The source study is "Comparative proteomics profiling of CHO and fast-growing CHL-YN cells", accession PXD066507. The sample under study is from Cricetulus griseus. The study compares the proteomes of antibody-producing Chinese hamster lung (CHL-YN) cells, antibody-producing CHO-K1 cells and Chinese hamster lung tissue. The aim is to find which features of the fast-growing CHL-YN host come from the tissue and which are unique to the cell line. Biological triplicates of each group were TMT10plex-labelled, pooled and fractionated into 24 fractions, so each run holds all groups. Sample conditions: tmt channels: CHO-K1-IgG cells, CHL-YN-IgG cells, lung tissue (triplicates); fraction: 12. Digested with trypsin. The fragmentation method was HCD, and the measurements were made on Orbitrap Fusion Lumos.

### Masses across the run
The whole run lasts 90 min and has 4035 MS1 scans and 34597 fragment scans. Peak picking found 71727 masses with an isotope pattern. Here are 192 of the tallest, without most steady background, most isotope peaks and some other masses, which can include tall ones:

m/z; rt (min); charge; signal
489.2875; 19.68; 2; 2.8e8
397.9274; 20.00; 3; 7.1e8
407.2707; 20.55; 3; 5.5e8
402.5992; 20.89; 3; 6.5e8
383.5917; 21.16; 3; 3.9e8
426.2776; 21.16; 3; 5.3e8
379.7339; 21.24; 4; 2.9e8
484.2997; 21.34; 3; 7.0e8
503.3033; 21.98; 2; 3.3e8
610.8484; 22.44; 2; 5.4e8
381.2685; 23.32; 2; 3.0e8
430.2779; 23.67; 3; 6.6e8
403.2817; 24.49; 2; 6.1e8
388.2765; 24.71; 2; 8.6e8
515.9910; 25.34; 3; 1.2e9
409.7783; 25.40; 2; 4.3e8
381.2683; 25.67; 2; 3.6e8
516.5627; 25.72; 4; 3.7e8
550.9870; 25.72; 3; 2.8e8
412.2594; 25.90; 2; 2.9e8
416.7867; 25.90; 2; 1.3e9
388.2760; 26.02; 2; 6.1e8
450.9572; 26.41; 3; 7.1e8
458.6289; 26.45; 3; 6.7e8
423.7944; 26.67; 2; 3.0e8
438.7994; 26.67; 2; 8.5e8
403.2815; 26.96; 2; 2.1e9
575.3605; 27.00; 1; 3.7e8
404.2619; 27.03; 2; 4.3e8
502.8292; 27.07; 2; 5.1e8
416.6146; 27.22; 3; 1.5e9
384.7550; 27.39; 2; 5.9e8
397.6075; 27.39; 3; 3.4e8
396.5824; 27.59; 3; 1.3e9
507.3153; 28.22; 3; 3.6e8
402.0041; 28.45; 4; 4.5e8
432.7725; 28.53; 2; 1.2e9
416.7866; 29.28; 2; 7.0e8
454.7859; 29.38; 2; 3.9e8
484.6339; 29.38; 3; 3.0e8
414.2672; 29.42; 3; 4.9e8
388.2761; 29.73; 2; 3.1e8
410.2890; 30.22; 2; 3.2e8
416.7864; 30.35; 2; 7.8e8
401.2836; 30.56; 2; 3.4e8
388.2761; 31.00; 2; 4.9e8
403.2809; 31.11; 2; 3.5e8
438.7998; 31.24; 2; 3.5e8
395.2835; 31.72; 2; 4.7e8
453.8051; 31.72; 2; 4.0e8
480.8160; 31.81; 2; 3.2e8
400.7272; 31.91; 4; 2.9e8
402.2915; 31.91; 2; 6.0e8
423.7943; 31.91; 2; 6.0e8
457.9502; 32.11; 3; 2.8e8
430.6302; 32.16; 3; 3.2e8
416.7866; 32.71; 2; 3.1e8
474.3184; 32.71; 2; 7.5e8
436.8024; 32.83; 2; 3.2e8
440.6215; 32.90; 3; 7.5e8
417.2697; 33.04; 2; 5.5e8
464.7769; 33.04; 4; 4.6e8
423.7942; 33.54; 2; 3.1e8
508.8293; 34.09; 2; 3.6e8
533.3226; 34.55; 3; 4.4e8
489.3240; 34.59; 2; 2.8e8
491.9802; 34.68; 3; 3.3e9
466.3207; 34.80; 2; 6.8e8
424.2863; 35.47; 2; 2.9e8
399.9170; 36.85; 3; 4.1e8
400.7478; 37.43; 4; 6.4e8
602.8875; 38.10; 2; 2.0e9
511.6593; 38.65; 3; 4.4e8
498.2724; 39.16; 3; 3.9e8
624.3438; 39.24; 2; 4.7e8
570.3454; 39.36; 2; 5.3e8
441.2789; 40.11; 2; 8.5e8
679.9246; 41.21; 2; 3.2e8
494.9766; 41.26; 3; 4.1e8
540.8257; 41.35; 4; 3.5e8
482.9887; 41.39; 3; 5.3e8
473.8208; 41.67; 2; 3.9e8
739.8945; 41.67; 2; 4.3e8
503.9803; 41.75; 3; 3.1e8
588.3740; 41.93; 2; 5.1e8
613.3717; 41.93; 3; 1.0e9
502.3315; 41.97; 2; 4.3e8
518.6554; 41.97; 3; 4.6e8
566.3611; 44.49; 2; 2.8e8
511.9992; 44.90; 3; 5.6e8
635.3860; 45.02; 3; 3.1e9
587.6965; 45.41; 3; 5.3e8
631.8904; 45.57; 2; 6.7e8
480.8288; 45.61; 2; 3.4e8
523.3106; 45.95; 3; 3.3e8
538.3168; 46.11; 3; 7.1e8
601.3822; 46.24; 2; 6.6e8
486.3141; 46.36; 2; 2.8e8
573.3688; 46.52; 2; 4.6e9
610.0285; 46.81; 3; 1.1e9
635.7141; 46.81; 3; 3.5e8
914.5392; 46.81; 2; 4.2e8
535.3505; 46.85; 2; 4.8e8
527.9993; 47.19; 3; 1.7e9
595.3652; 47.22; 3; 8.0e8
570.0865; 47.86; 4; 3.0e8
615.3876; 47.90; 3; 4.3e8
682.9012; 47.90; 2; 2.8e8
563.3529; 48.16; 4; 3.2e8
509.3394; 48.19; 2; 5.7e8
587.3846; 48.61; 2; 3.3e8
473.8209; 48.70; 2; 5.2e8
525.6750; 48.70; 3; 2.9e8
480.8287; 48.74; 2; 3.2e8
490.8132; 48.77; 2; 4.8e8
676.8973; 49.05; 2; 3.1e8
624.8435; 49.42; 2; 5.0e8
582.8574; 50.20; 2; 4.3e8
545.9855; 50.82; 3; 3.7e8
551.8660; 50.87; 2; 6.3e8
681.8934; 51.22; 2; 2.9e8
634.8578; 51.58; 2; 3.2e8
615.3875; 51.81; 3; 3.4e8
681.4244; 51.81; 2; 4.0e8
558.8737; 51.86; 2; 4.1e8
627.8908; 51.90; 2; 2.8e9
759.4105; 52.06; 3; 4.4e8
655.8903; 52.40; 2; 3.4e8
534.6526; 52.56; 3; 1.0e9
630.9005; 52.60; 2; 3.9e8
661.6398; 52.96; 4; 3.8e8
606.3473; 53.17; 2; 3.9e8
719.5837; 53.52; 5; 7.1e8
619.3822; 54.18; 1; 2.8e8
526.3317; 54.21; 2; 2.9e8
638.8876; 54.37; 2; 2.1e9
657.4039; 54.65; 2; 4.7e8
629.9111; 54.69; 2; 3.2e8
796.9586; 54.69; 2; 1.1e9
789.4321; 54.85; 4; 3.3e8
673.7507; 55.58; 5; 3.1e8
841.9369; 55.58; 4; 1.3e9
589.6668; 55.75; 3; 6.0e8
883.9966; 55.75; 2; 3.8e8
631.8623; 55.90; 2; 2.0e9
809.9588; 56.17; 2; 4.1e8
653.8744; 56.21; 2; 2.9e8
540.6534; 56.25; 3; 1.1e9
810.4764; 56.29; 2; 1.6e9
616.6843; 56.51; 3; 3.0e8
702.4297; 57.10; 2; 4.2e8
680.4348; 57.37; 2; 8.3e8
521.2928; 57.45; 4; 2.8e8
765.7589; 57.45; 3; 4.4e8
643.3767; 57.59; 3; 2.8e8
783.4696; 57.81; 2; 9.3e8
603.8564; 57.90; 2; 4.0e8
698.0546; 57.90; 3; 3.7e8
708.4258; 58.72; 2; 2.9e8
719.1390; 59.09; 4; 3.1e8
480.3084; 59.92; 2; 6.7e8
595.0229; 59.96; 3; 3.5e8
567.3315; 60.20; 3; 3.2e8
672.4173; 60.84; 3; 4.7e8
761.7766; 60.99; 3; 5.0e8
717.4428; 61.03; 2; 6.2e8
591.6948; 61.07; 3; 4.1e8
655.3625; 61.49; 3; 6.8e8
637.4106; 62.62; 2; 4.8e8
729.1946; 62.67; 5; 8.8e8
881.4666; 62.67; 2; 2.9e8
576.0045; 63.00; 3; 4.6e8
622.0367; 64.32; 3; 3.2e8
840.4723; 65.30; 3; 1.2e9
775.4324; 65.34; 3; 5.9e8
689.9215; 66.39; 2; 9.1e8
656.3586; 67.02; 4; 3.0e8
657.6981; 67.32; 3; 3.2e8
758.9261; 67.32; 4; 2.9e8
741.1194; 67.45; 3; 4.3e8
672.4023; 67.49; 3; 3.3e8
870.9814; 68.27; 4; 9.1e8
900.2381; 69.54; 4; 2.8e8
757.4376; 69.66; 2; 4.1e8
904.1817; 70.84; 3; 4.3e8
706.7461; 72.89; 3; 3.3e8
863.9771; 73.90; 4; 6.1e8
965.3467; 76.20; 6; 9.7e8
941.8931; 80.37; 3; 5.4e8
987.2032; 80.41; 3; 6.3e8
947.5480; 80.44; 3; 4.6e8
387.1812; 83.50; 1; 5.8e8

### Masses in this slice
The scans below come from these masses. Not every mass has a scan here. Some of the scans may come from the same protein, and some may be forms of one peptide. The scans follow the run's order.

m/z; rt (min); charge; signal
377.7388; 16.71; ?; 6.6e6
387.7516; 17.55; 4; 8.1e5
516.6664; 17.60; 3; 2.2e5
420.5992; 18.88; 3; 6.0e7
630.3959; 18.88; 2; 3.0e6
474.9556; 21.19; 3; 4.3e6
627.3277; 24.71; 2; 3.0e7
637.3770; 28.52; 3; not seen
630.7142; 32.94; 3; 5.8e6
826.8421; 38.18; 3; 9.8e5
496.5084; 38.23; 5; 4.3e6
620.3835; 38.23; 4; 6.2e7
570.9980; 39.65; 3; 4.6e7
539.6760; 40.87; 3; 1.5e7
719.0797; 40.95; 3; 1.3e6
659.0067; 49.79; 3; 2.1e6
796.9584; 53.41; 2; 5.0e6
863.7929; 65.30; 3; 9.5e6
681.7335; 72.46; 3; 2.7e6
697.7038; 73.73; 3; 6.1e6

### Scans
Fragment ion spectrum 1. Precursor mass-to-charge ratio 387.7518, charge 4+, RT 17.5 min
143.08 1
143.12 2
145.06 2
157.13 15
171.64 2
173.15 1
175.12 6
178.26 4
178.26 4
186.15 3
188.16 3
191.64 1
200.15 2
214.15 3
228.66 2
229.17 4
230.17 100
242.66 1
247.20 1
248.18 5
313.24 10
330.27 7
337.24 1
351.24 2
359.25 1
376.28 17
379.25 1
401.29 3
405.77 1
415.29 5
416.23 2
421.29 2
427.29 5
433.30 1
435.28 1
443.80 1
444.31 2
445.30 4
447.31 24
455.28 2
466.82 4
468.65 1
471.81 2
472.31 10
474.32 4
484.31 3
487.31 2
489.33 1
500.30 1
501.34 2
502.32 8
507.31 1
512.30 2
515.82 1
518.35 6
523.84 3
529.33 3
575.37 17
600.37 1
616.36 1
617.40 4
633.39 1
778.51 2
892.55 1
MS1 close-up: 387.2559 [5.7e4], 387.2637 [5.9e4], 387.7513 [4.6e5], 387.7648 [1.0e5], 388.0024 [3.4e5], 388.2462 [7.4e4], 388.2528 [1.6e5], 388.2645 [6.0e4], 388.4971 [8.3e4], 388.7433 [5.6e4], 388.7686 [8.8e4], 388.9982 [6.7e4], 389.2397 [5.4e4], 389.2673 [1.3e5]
Interpreted peaks:
376.28  y1
447.31  y2
518.35  y3
575.37  y4
466.82  y5²⁺
523.84  y6²⁺
468.65  y7³⁺
145.06  b2
502.32  b3
616.36  b4
487.31  b5²⁺
515.82  b6²⁺
359.25  y1-NH3
484.31  b3-H2O
242.66  b3-H2O²⁺
507.31  b6-NH3²⁺
474.32  a3
529.33  int. NK[TMT6plex]G
600.37  int. NK[TMT6plex]GA
230.17  whole tag
Suggested sequence: GSK[TMT6plex]NK[TMT6plex]GAAK[TMT6plex] 99%

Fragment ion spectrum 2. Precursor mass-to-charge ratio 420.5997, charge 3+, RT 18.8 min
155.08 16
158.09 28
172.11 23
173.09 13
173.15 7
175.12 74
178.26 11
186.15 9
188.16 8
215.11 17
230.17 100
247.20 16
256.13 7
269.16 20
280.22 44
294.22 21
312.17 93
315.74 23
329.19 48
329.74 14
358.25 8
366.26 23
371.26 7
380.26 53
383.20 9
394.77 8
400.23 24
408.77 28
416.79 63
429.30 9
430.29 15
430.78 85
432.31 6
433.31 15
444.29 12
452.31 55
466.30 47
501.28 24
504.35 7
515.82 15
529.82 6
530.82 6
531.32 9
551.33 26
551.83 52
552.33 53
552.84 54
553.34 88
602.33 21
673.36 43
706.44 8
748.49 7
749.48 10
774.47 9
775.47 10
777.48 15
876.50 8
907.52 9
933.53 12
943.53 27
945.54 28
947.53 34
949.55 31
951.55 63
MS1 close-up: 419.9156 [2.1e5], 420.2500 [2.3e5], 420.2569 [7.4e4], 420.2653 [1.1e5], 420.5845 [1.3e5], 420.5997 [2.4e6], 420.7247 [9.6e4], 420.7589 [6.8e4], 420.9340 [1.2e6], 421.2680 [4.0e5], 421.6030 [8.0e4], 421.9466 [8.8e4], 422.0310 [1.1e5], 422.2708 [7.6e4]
Interpreted peaks:
175.12  y1
329.19  y3
400.23  y4
501.28  y5
602.33  y6
673.36  y7
294.22  b1²⁺
329.74  b2²⁺
380.26  b3²⁺
430.78  b4²⁺
466.30  b5²⁺
158.09  y1-NH3
215.11  y2-NH3
312.17  y3-NH3
383.20  y4-NH3
371.26  b3-H2O²⁺
230.17  whole tag
Suggested sequence: [TMT6plex]-K[TMT6plex]ATTAPGR 99%

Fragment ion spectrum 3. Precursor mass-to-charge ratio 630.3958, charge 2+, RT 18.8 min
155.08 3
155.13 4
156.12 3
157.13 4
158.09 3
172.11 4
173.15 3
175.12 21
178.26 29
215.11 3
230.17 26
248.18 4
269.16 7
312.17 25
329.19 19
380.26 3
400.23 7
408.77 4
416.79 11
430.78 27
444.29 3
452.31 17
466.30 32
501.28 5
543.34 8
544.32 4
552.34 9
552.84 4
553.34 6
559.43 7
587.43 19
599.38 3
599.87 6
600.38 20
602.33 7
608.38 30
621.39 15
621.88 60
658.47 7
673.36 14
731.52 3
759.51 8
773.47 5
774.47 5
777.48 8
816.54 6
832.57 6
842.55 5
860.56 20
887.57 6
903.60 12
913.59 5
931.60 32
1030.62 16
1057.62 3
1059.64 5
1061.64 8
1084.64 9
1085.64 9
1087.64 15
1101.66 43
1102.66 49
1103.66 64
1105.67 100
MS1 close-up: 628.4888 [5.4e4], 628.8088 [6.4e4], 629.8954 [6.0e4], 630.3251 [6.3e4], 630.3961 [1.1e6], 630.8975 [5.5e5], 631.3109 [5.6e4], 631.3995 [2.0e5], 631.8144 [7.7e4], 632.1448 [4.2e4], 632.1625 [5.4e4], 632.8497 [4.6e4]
The same neutral mass as scan 2, at another charge and at about the same time. Recurring here: that scan's b4²⁺, b5²⁺, y1, y3, y4, y5, y6 and y7.
Interpreted peaks:
175.12  y1
329.19  y3
400.23  y4
501.28  y5
602.33  y6
673.36  y7
587.43  b1
658.47  b2
759.51  b3
860.56  b4
430.78  b4²⁺
931.60  b5
466.30  b5²⁺
543.34  b7²⁺
158.09  y1-NH3
215.11  y2-NH3
312.17  y3-NH3
842.55  b4-H2O
913.59  b5-H2O
559.43  a1
731.52  a3
832.57  a4
903.60  a5
621.39  parent-H2O²⁺
621.88  parent-NH3²⁺
230.17  whole tag
Suggested sequence: [TMT6plex]-K[TMT6plex]ATTAPGR 99%

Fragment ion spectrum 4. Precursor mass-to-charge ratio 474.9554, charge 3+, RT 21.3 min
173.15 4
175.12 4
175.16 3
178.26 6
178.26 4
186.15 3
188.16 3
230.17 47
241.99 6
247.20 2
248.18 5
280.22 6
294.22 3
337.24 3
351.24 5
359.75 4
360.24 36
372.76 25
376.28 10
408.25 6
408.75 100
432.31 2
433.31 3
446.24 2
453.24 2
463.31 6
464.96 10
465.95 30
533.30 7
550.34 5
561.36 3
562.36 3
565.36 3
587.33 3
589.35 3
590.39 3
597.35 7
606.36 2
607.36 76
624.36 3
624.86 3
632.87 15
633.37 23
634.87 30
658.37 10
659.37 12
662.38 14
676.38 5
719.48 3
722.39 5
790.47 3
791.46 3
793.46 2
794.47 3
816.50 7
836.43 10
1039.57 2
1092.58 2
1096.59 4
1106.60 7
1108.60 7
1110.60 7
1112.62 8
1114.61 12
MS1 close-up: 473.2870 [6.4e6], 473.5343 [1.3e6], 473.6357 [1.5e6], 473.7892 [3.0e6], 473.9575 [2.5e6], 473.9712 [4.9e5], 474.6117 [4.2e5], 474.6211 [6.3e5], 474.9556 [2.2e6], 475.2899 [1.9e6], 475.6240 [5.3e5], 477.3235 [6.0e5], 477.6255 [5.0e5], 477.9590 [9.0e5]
Interpreted peaks:
376.28  y1
463.31  y2
550.34  y3
607.36  y4
722.39  y5
836.43  y7
294.22  b1²⁺
351.24  b3²⁺
816.50  b4
408.75  b4²⁺
589.35  y4-H2O
230.17  whole tag
Suggested sequence: [TMT6plex]-K[TMT6plex]GGN[Deamidated]GSSK[TMT6plex] 99%

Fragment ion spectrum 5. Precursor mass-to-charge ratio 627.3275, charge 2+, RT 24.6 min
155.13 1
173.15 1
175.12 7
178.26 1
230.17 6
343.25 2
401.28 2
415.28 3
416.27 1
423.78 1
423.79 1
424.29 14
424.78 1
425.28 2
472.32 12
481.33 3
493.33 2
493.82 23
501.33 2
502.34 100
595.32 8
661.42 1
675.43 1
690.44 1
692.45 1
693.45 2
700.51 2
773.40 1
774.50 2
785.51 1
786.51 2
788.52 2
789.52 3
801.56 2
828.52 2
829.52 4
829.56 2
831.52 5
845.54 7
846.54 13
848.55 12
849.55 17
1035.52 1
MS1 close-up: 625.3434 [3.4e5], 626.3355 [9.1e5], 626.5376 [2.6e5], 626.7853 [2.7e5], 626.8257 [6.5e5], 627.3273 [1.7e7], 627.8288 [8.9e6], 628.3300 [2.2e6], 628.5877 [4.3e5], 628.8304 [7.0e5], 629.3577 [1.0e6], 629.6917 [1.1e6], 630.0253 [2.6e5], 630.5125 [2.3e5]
Interpreted peaks: nothing assigned
Suggested sequence: unassigned

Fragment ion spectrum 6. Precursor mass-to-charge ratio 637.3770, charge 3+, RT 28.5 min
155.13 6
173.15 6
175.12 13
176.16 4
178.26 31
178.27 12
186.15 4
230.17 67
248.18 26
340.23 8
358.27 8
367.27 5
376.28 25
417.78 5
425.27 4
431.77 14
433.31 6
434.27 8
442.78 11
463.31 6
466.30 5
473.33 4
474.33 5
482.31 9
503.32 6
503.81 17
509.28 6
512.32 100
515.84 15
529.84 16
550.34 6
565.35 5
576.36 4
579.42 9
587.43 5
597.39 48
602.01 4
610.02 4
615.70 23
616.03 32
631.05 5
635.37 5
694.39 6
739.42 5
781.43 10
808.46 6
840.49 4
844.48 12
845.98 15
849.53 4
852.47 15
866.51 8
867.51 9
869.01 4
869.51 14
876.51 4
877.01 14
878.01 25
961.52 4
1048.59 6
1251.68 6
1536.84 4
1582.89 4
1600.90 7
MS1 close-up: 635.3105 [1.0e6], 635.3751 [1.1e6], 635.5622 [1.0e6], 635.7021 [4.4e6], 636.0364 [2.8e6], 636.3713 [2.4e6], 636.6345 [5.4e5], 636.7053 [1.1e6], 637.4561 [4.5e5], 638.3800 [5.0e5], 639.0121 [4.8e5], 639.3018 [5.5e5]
Interpreted peaks:
376.28  y1
463.31  y2
550.34  y3
694.39  y5
781.43  y6
852.47  y7
1048.59  y9
431.77  b4²⁺
529.84  b6²⁺
565.35  b7²⁺
358.27  y1-H2O
230.17  whole tag
Suggested sequence: [TMT6plex]-SK[TMT6plex]TSPVASGSSSK[TMT6plex] 90%

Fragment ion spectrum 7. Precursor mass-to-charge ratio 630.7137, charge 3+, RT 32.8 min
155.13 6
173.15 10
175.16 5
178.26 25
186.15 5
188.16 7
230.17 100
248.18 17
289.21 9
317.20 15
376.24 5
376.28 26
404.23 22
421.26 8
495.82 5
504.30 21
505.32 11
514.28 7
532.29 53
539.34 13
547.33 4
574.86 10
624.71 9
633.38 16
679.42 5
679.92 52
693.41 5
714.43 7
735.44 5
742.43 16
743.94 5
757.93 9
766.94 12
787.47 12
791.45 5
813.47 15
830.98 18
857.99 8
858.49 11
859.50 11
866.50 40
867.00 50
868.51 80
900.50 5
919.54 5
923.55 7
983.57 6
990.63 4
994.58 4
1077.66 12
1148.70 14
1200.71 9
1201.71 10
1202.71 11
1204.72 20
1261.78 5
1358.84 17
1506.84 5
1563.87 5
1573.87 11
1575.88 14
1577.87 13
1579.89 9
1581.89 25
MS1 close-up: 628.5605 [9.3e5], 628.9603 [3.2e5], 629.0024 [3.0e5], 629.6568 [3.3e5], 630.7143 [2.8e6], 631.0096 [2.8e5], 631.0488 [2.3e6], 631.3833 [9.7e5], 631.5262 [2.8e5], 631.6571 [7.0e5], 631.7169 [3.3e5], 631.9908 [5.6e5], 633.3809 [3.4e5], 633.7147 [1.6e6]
Interpreted peaks:
376.28  y1
505.32  y2
633.38  y3
990.63  y4
495.82  y4²⁺
1077.66  y5
539.34  y5²⁺
1148.70  y6
574.86  y6²⁺
1261.78  y7
1358.84  y8
679.92  y8²⁺
787.47  y10²⁺
317.20  b1
404.23  b2
532.29  b3
742.43  b5
813.47  b6
900.50  b7
693.41  b9²⁺
757.93  b10²⁺
735.44  y9-NH3²⁺
514.28  b3-H2O
289.21  a1
376.24  a2
504.30  a3
714.43  a5
624.71  parent-H2O³⁺
230.17  whole tag
Suggested sequence: [TMT6plex]-SSQPLASK[TMT6plex]QEK[TMT6plex] 99%

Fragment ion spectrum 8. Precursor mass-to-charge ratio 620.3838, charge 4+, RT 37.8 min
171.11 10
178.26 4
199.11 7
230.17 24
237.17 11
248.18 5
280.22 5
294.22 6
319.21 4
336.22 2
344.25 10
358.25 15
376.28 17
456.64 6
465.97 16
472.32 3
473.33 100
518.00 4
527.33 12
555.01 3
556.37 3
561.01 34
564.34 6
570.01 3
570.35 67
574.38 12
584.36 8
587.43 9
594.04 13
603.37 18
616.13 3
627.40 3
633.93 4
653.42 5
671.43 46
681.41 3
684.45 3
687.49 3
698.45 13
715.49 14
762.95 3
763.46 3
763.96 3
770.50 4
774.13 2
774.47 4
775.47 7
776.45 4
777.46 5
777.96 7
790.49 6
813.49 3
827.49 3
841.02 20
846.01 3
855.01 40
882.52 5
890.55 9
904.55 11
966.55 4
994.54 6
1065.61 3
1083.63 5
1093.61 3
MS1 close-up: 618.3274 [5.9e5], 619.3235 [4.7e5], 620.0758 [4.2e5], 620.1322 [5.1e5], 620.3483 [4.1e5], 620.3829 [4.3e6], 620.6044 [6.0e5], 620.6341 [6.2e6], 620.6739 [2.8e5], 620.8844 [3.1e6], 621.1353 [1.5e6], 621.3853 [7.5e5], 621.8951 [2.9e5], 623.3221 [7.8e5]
Interpreted peaks:
376.28  y1
473.33  y2
237.17  y2²⁺
574.38  y3
671.43  y4
336.22  y4²⁺
770.50  y5
1083.63  y8
882.52  y12²⁺
587.43  b1
294.22  b1²⁺
715.49  b2
358.25  b2²⁺
633.93  b5²⁺
698.45  b6²⁺
465.97  b6³⁺
790.49  b8²⁺
527.33  b8³⁺
855.01  b9²⁺
570.35  b9³⁺
904.55  b10²⁺
603.37  b10³⁺
556.37  y3-H2O
653.42  y4-H2O
1065.61  y8-H2O
846.01  b9-H2O²⁺
687.49  a2
616.13  parent-NH3⁴⁺
171.11  int. PT-CO
199.11  int. PT
584.36  int. PK[TMT6plex]E
681.41  int. PPK[TMT6plex]E
230.17  whole tag
Suggested sequence: [TMT6plex]-K[TMT6plex]QPPK[TMT6plex]EPSEVPTPK[TMT6plex] 99%

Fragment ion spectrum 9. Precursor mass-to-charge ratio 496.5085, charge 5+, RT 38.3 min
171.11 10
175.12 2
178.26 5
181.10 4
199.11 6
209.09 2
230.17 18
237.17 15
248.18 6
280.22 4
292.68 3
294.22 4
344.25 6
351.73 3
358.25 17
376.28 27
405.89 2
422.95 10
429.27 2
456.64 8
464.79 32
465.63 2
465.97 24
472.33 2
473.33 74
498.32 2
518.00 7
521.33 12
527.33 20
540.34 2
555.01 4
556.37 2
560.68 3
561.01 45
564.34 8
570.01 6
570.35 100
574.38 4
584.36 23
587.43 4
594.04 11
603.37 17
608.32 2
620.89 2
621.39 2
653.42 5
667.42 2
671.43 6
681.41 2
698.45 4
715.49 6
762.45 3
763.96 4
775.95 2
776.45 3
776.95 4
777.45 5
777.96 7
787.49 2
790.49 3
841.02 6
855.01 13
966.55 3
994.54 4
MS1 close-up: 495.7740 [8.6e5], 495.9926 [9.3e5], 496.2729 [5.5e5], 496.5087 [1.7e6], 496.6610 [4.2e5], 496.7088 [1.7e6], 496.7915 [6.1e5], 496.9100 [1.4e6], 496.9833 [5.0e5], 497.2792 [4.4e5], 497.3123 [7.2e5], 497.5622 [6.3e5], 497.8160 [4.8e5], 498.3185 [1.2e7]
Same neutral mass as scan 8, at another charge and at about the same time. The peaks in common include that scan's b9²⁺, b9³⁺, b10³⁺, y1, y2, y2²⁺, y3 and y4.
Interpreted peaks:
376.28  y1
473.33  y2
237.17  y2²⁺
574.38  y3
671.43  y4
587.43  b1
294.22  b1²⁺
715.49  b2
358.25  b2²⁺
422.95  b5³⁺
698.45  b6²⁺
465.97  b6³⁺
498.32  b7³⁺
790.49  b8²⁺
527.33  b8³⁺
855.01  b9²⁺
570.35  b9³⁺
603.37  b10³⁺
556.37  y3-H2O
653.42  y4-H2O
776.95  y10-NH3²⁺
171.11  int. PT-CO
181.10  int. PT-H2O
199.11  int. PT
584.36  int. PK[TMT6plex]E
681.41  int. PPK[TMT6plex]E
230.17  whole tag
777.45  y10-NH3²⁺ isotope
777.96  y10-NH3²⁺ 2nd isotope
Suggested sequence: [TMT6plex]-K[TMT6plex]QPPK[TMT6plex]EPSEVPTPK[TMT6plex] 99%

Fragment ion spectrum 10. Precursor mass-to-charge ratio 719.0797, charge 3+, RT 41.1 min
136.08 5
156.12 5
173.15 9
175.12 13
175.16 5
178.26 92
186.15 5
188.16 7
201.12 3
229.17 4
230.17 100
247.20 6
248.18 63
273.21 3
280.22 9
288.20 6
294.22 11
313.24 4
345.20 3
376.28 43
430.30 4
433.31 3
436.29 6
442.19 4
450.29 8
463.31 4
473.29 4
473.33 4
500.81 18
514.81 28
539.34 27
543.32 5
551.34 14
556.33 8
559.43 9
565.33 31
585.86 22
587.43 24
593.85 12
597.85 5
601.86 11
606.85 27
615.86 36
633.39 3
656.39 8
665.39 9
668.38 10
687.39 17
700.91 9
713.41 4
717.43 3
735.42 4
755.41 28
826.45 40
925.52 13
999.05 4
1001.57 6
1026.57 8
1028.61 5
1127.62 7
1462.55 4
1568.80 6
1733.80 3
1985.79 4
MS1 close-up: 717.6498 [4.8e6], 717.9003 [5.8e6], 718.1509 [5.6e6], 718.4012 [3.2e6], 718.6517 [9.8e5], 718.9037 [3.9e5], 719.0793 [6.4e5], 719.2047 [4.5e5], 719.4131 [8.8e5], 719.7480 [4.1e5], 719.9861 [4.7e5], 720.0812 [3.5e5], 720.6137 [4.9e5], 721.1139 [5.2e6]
Interpreted peaks:
376.28  y1
539.34  y2
668.38  y3
755.41  y4
826.45  y5
925.52  y6
1026.57  y7
1127.62  y8
1568.80  y12
587.43  b1
294.22  b1²⁺
450.29  b4²⁺
1028.61  b5
514.81  b5²⁺
565.33  b6²⁺
615.86  b7²⁺
665.39  b8²⁺
700.91  b9²⁺
556.33  b6-H2O²⁺
606.85  b7-H2O²⁺
656.39  b8-H2O²⁺
735.42  b10-H2O²⁺
559.43  a1
713.41  parent-NH3³⁺
201.12  int. TV
442.19  int. PNTE
136.08  Y immonium
230.17  whole tag
Suggested sequence: [TMT6plex]-K[TMT6plex]PNTETTVASEYK[TMT6plex] 99%

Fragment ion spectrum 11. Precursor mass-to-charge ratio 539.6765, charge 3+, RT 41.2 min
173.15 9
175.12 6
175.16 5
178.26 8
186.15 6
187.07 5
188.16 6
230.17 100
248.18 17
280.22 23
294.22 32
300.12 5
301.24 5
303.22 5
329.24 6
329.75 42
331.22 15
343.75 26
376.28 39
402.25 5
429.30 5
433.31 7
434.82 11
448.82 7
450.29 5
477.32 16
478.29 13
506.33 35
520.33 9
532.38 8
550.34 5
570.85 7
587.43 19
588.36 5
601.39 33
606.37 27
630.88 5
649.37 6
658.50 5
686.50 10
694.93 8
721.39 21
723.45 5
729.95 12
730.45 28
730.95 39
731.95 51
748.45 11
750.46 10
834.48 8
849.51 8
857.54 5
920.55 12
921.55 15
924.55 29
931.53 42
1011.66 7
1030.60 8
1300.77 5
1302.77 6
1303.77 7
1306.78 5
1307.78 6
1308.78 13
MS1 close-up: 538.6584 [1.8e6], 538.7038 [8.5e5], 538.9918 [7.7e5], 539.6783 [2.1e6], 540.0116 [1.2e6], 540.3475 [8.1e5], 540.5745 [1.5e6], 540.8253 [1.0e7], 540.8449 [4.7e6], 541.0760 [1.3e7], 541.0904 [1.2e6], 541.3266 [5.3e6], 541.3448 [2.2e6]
Interpreted peaks:
376.28  y1
477.32  y2
606.37  y3
721.39  y4
834.48  y5
931.53  y6
1030.60  y7
587.43  b1
294.22  b1²⁺
686.50  b2
343.75  b2²⁺
448.82  b4²⁺
1011.66  b5
506.33  b5²⁺
570.85  b6²⁺
588.36  y3-H2O
658.50  a2
230.17  whole tag
Suggested sequence: [TMT6plex]-K[TMT6plex]VPLDETK[TMT6plex] 99%

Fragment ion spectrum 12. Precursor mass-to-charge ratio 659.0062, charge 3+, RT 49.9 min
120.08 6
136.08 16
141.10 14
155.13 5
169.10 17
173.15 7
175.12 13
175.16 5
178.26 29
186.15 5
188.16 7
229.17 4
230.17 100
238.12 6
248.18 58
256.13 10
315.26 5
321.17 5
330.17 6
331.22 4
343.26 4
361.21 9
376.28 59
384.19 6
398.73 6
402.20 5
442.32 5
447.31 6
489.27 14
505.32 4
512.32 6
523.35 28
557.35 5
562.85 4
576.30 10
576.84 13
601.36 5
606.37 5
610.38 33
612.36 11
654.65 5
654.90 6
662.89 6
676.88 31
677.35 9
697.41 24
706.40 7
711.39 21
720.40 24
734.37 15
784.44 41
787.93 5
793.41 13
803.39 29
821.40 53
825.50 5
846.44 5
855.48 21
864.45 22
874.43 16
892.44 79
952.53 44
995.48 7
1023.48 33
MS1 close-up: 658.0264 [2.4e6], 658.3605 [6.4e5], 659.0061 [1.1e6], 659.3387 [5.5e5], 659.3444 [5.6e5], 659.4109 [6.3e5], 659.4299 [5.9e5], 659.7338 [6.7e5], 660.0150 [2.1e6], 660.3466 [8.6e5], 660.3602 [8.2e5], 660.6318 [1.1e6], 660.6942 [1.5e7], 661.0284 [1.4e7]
Interpreted peaks:
376.28  y1
523.35  y2
610.38  y3
697.41  y4
784.44  y5
855.48  y6
952.53  y7
361.21  b1
489.27  b2
576.30  b3
677.35  b4
734.37  b5
821.40  b6
892.44  b7
1023.48  b8
803.39  b6-H2O
874.43  b7-H2O
793.41  a6
864.45  a7
995.48  a8
141.10  int. PA-CO
169.10  int. PA
238.12  int. PAS-H2O
256.13  int. PAS
120.08  F immonium
230.17  whole tag
Suggested sequence: [TMT6plex]-MQSTGSAMPASSSFK[TMT6plex] 99%

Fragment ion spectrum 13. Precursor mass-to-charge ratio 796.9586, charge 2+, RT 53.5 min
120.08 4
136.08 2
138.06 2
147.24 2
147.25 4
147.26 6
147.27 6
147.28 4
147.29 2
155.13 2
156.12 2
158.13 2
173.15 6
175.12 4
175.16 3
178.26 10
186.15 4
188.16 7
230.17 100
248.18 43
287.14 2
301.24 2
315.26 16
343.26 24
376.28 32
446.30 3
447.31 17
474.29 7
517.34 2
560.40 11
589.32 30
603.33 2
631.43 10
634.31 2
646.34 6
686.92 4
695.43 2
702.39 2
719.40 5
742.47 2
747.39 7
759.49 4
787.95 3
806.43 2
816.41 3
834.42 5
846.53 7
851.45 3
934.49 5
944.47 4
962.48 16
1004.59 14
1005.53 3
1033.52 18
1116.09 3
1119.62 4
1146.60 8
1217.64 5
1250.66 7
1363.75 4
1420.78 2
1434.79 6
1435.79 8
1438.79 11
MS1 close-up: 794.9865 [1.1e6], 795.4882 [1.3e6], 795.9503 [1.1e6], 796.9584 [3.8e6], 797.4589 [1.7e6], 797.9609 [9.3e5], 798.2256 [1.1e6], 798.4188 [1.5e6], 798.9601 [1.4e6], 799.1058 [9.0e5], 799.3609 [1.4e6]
Interpreted peaks:
376.28  y1
447.31  y2
560.40  y3
631.43  y4
759.49  y5
846.53  y6
1004.59  y8
1119.62  y9
1250.66  y10
343.26  b1
474.29  b2
589.32  b3
646.34  b4
747.39  b5
834.42  b6
962.48  b7
1033.52  b8
1146.60  b9
1217.64  b10
742.47  y5-NH3
816.41  b6-H2O
944.47  b7-H2O
315.26  a1
446.30  a2
719.40  a5
806.43  a6
934.49  a7
1005.53  a8
787.95  parent-H2O²⁺
287.14  int. SQA
230.17  whole tag
Suggested sequence: [TMT6plex]-LMDGTSQALAK[TMT6plex] 99%

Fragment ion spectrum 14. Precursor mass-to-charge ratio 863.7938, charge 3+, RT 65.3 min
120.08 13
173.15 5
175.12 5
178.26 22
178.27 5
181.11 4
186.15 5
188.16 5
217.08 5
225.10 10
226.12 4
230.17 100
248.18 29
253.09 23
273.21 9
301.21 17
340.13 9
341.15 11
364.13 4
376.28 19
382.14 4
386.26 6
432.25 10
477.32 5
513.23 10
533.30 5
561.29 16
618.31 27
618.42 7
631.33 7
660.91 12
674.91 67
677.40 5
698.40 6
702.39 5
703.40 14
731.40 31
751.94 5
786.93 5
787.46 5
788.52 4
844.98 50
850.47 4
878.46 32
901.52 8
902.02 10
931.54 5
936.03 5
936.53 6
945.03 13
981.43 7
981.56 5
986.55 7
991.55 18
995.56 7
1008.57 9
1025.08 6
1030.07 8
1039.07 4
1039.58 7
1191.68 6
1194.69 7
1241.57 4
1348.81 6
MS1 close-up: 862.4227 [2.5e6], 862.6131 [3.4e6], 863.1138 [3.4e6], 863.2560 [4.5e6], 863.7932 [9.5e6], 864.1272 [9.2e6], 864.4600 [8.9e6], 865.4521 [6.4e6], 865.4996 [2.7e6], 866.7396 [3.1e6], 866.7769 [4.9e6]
Interpreted peaks:
513.23  y4
1241.57  y12
301.21  b1
432.25  b2
561.29  b3
618.31  b4
731.40  b5
878.46  b6
991.55  b7
1348.81  b8
674.91  b8²⁺
751.94  b10²⁺
787.46  b11²⁺
844.98  b12²⁺
901.52  b13²⁺
945.03  b14²⁺
995.56  b15²⁺
1039.07  b16²⁺
936.03  b14-H2O²⁺
936.53  b14-NH3²⁺
1030.07  b16-H2O²⁺
273.21  a1
533.30  a3
703.40  a5
850.47  a6
225.10  int. SH
226.12  int. PGA
253.09  int. HD
340.13  int. SHD
341.15  int. PGAD
364.13  int. HDE-H2O
382.14  int. HDE
618.42  int. FIK[TMT6plex]
120.08  F immonium
230.17  whole tag
902.02  b13²⁺ isotope
1039.58  b16²⁺ isotope
Suggested sequence: [TMT6plex]-AMEGIFIK[TMT6plex]PGADLSTSHDEL 99%

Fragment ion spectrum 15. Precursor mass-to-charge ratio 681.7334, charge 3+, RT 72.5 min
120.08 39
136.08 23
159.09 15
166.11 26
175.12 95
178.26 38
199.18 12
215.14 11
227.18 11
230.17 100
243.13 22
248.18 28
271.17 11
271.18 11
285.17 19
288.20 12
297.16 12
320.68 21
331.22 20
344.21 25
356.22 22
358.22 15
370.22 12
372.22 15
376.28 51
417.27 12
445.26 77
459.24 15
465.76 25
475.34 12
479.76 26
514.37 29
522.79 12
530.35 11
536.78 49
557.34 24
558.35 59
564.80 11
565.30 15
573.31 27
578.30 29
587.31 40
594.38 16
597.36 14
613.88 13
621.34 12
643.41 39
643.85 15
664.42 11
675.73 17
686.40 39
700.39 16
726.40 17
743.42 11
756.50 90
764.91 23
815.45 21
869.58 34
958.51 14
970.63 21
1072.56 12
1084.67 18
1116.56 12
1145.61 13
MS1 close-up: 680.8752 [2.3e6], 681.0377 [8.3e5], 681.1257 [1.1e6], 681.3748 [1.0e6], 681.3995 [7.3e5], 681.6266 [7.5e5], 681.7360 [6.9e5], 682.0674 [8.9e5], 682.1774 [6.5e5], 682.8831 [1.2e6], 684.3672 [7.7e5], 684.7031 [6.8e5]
Interpreted peaks:
175.12  y1
288.20  y2
514.37  y4
643.41  y5
756.50  y6
869.58  y7
970.63  y8
1084.67  y9
743.42  b4
372.22  b4²⁺
958.51  b6
479.76  b6²⁺
1072.56  b7
536.78  b7²⁺
587.31  b8²⁺
643.85  b9²⁺
700.39  b10²⁺
764.91  b11²⁺
271.18  y2-NH3
597.36  b3-NH3
726.40  b4-NH3
578.30  b8-H2O²⁺
675.73  parent-NH3³⁺
199.18  int. IL-CO
215.14  int. TI
227.18  int. IL
243.13  int. LE
356.22  int. ILE
230.17  whole tag
Suggested sequence: [TMT6plex]-REVESQNTILELILR selected as M+1 99%

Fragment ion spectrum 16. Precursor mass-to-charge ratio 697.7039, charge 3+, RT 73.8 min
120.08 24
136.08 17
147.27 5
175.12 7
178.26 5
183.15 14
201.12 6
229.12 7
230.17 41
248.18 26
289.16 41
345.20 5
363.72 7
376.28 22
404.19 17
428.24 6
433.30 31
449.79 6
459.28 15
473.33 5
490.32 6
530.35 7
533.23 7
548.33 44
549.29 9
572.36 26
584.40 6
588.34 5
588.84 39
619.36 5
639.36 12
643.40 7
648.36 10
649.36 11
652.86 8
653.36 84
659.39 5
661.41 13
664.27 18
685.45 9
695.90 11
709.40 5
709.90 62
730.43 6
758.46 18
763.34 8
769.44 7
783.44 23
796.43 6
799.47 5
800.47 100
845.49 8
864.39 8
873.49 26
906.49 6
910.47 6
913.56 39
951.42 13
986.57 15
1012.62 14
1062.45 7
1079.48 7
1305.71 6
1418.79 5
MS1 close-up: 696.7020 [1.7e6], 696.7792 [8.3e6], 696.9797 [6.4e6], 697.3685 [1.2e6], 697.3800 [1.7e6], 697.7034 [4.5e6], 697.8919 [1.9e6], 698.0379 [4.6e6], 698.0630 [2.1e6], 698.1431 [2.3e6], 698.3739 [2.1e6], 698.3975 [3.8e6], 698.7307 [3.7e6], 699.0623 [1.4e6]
Interpreted peaks:
175.12  y1
289.16  y3
404.19  y4
533.23  y5
664.27  y6
763.34  y7
864.39  y8
951.42  y9
1079.48  y10
459.28  b2
572.36  b3
685.45  b4
800.47  b5
913.56  b6
1012.62  b7
1062.45  y10-NH3
230.17  whole tag
Suggested sequence: [TMT6plex]-TQLLDLVQSTVMEN[Deamidated]GGR 99%

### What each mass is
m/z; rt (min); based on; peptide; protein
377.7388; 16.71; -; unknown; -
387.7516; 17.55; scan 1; GSK[TMT6plex]NK[TMT6plex]GAAK[TMT6plex]; HMGA1
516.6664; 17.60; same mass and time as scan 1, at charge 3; GSK[TMT6plex]NK[TMT6plex]GAAK[TMT6plex]; HMGA1
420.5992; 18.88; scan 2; [TMT6plex]-K[TMT6plex]ATTAPGR; HMGA1
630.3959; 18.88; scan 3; [TMT6plex]-K[TMT6plex]ATTAPGR; HMGA1
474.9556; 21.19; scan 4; [TMT6plex]-K[TMT6plex]GGN[Deamidated]GSSK[TMT6plex]; Wapl
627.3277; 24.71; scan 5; unknown; -
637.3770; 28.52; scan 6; [TMT6plex]-SK[TMT6plex]TSPVASGSSSK[TMT6plex]; Cep170
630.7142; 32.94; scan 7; [TMT6plex]-SSQPLASK[TMT6plex]QEK[TMT6plex]; HMGA1
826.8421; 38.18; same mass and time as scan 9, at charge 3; [TMT6plex]-K[TMT6plex]QPPK[TMT6plex]EPSEVPTPK[TMT6plex]; a variant or close relative of HMGA1
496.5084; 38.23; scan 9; [TMT6plex]-K[TMT6plex]QPPK[TMT6plex]EPSEVPTPK[TMT6plex]; a variant or close relative of HMGA1
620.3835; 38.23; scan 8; [TMT6plex]-K[TMT6plex]QPPK[TMT6plex]EPSEVPTPK[TMT6plex]; a variant or close relative of HMGA1
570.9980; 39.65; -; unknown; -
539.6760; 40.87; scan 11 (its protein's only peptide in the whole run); [TMT6plex]-K[TMT6plex]VPLDETK[TMT6plex]; Xpo6 (rests on one peptide)
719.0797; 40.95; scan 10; [TMT6plex]-K[TMT6plex]PNTETTVASEYK[TMT6plex]; Wapl
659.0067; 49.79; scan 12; [TMT6plex]-MQSTGSAMPASSSFK[TMT6plex]; Cep170
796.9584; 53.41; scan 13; [TMT6plex]-LMDGTSQALAK[TMT6plex]; Wapl
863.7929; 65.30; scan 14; [TMT6plex]-AMEGIFIK[TMT6plex]PGADLSTSHDEL; Sdf2l1
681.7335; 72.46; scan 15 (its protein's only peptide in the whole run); [TMT6plex]-REVESQNTILELILR selected as M+1; Gimap4 (rests on one peptide)
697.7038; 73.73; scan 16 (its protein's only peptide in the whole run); [TMT6plex]-TQLLDLVQSTVMEN[Deamidated]GGR; Gimap4 (rests on one peptide)

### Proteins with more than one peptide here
- Scans 1, 2, 3, 7, 8 and 9: 4 peptides of High mobility group protein HMG-I/HMG-Y (HMGA1, Q9QXP3) or of its close relatives.
- Scans 4, 10 and 13: 3 peptides of Wings apart-like protein homolog (Wapl, A0A8C2QMA5). These scans cover residues 12-19, 193-205 and 319-329 of its 1195 residues.
- Scans 6 and 12: 2 peptides of Centrosomal protein of 170 kDa (Cep170, A0A9J7G2T9). These scans cover residues 1068-1080 and 1260-1274 of its 1586 residues.
- Scans 15 and 16: 2 peptides of GTPase IMAP family member 4 (Gimap4, A0A8C2MJI4). These scans cover residues 202-218 and 298-312 of its 328 residues.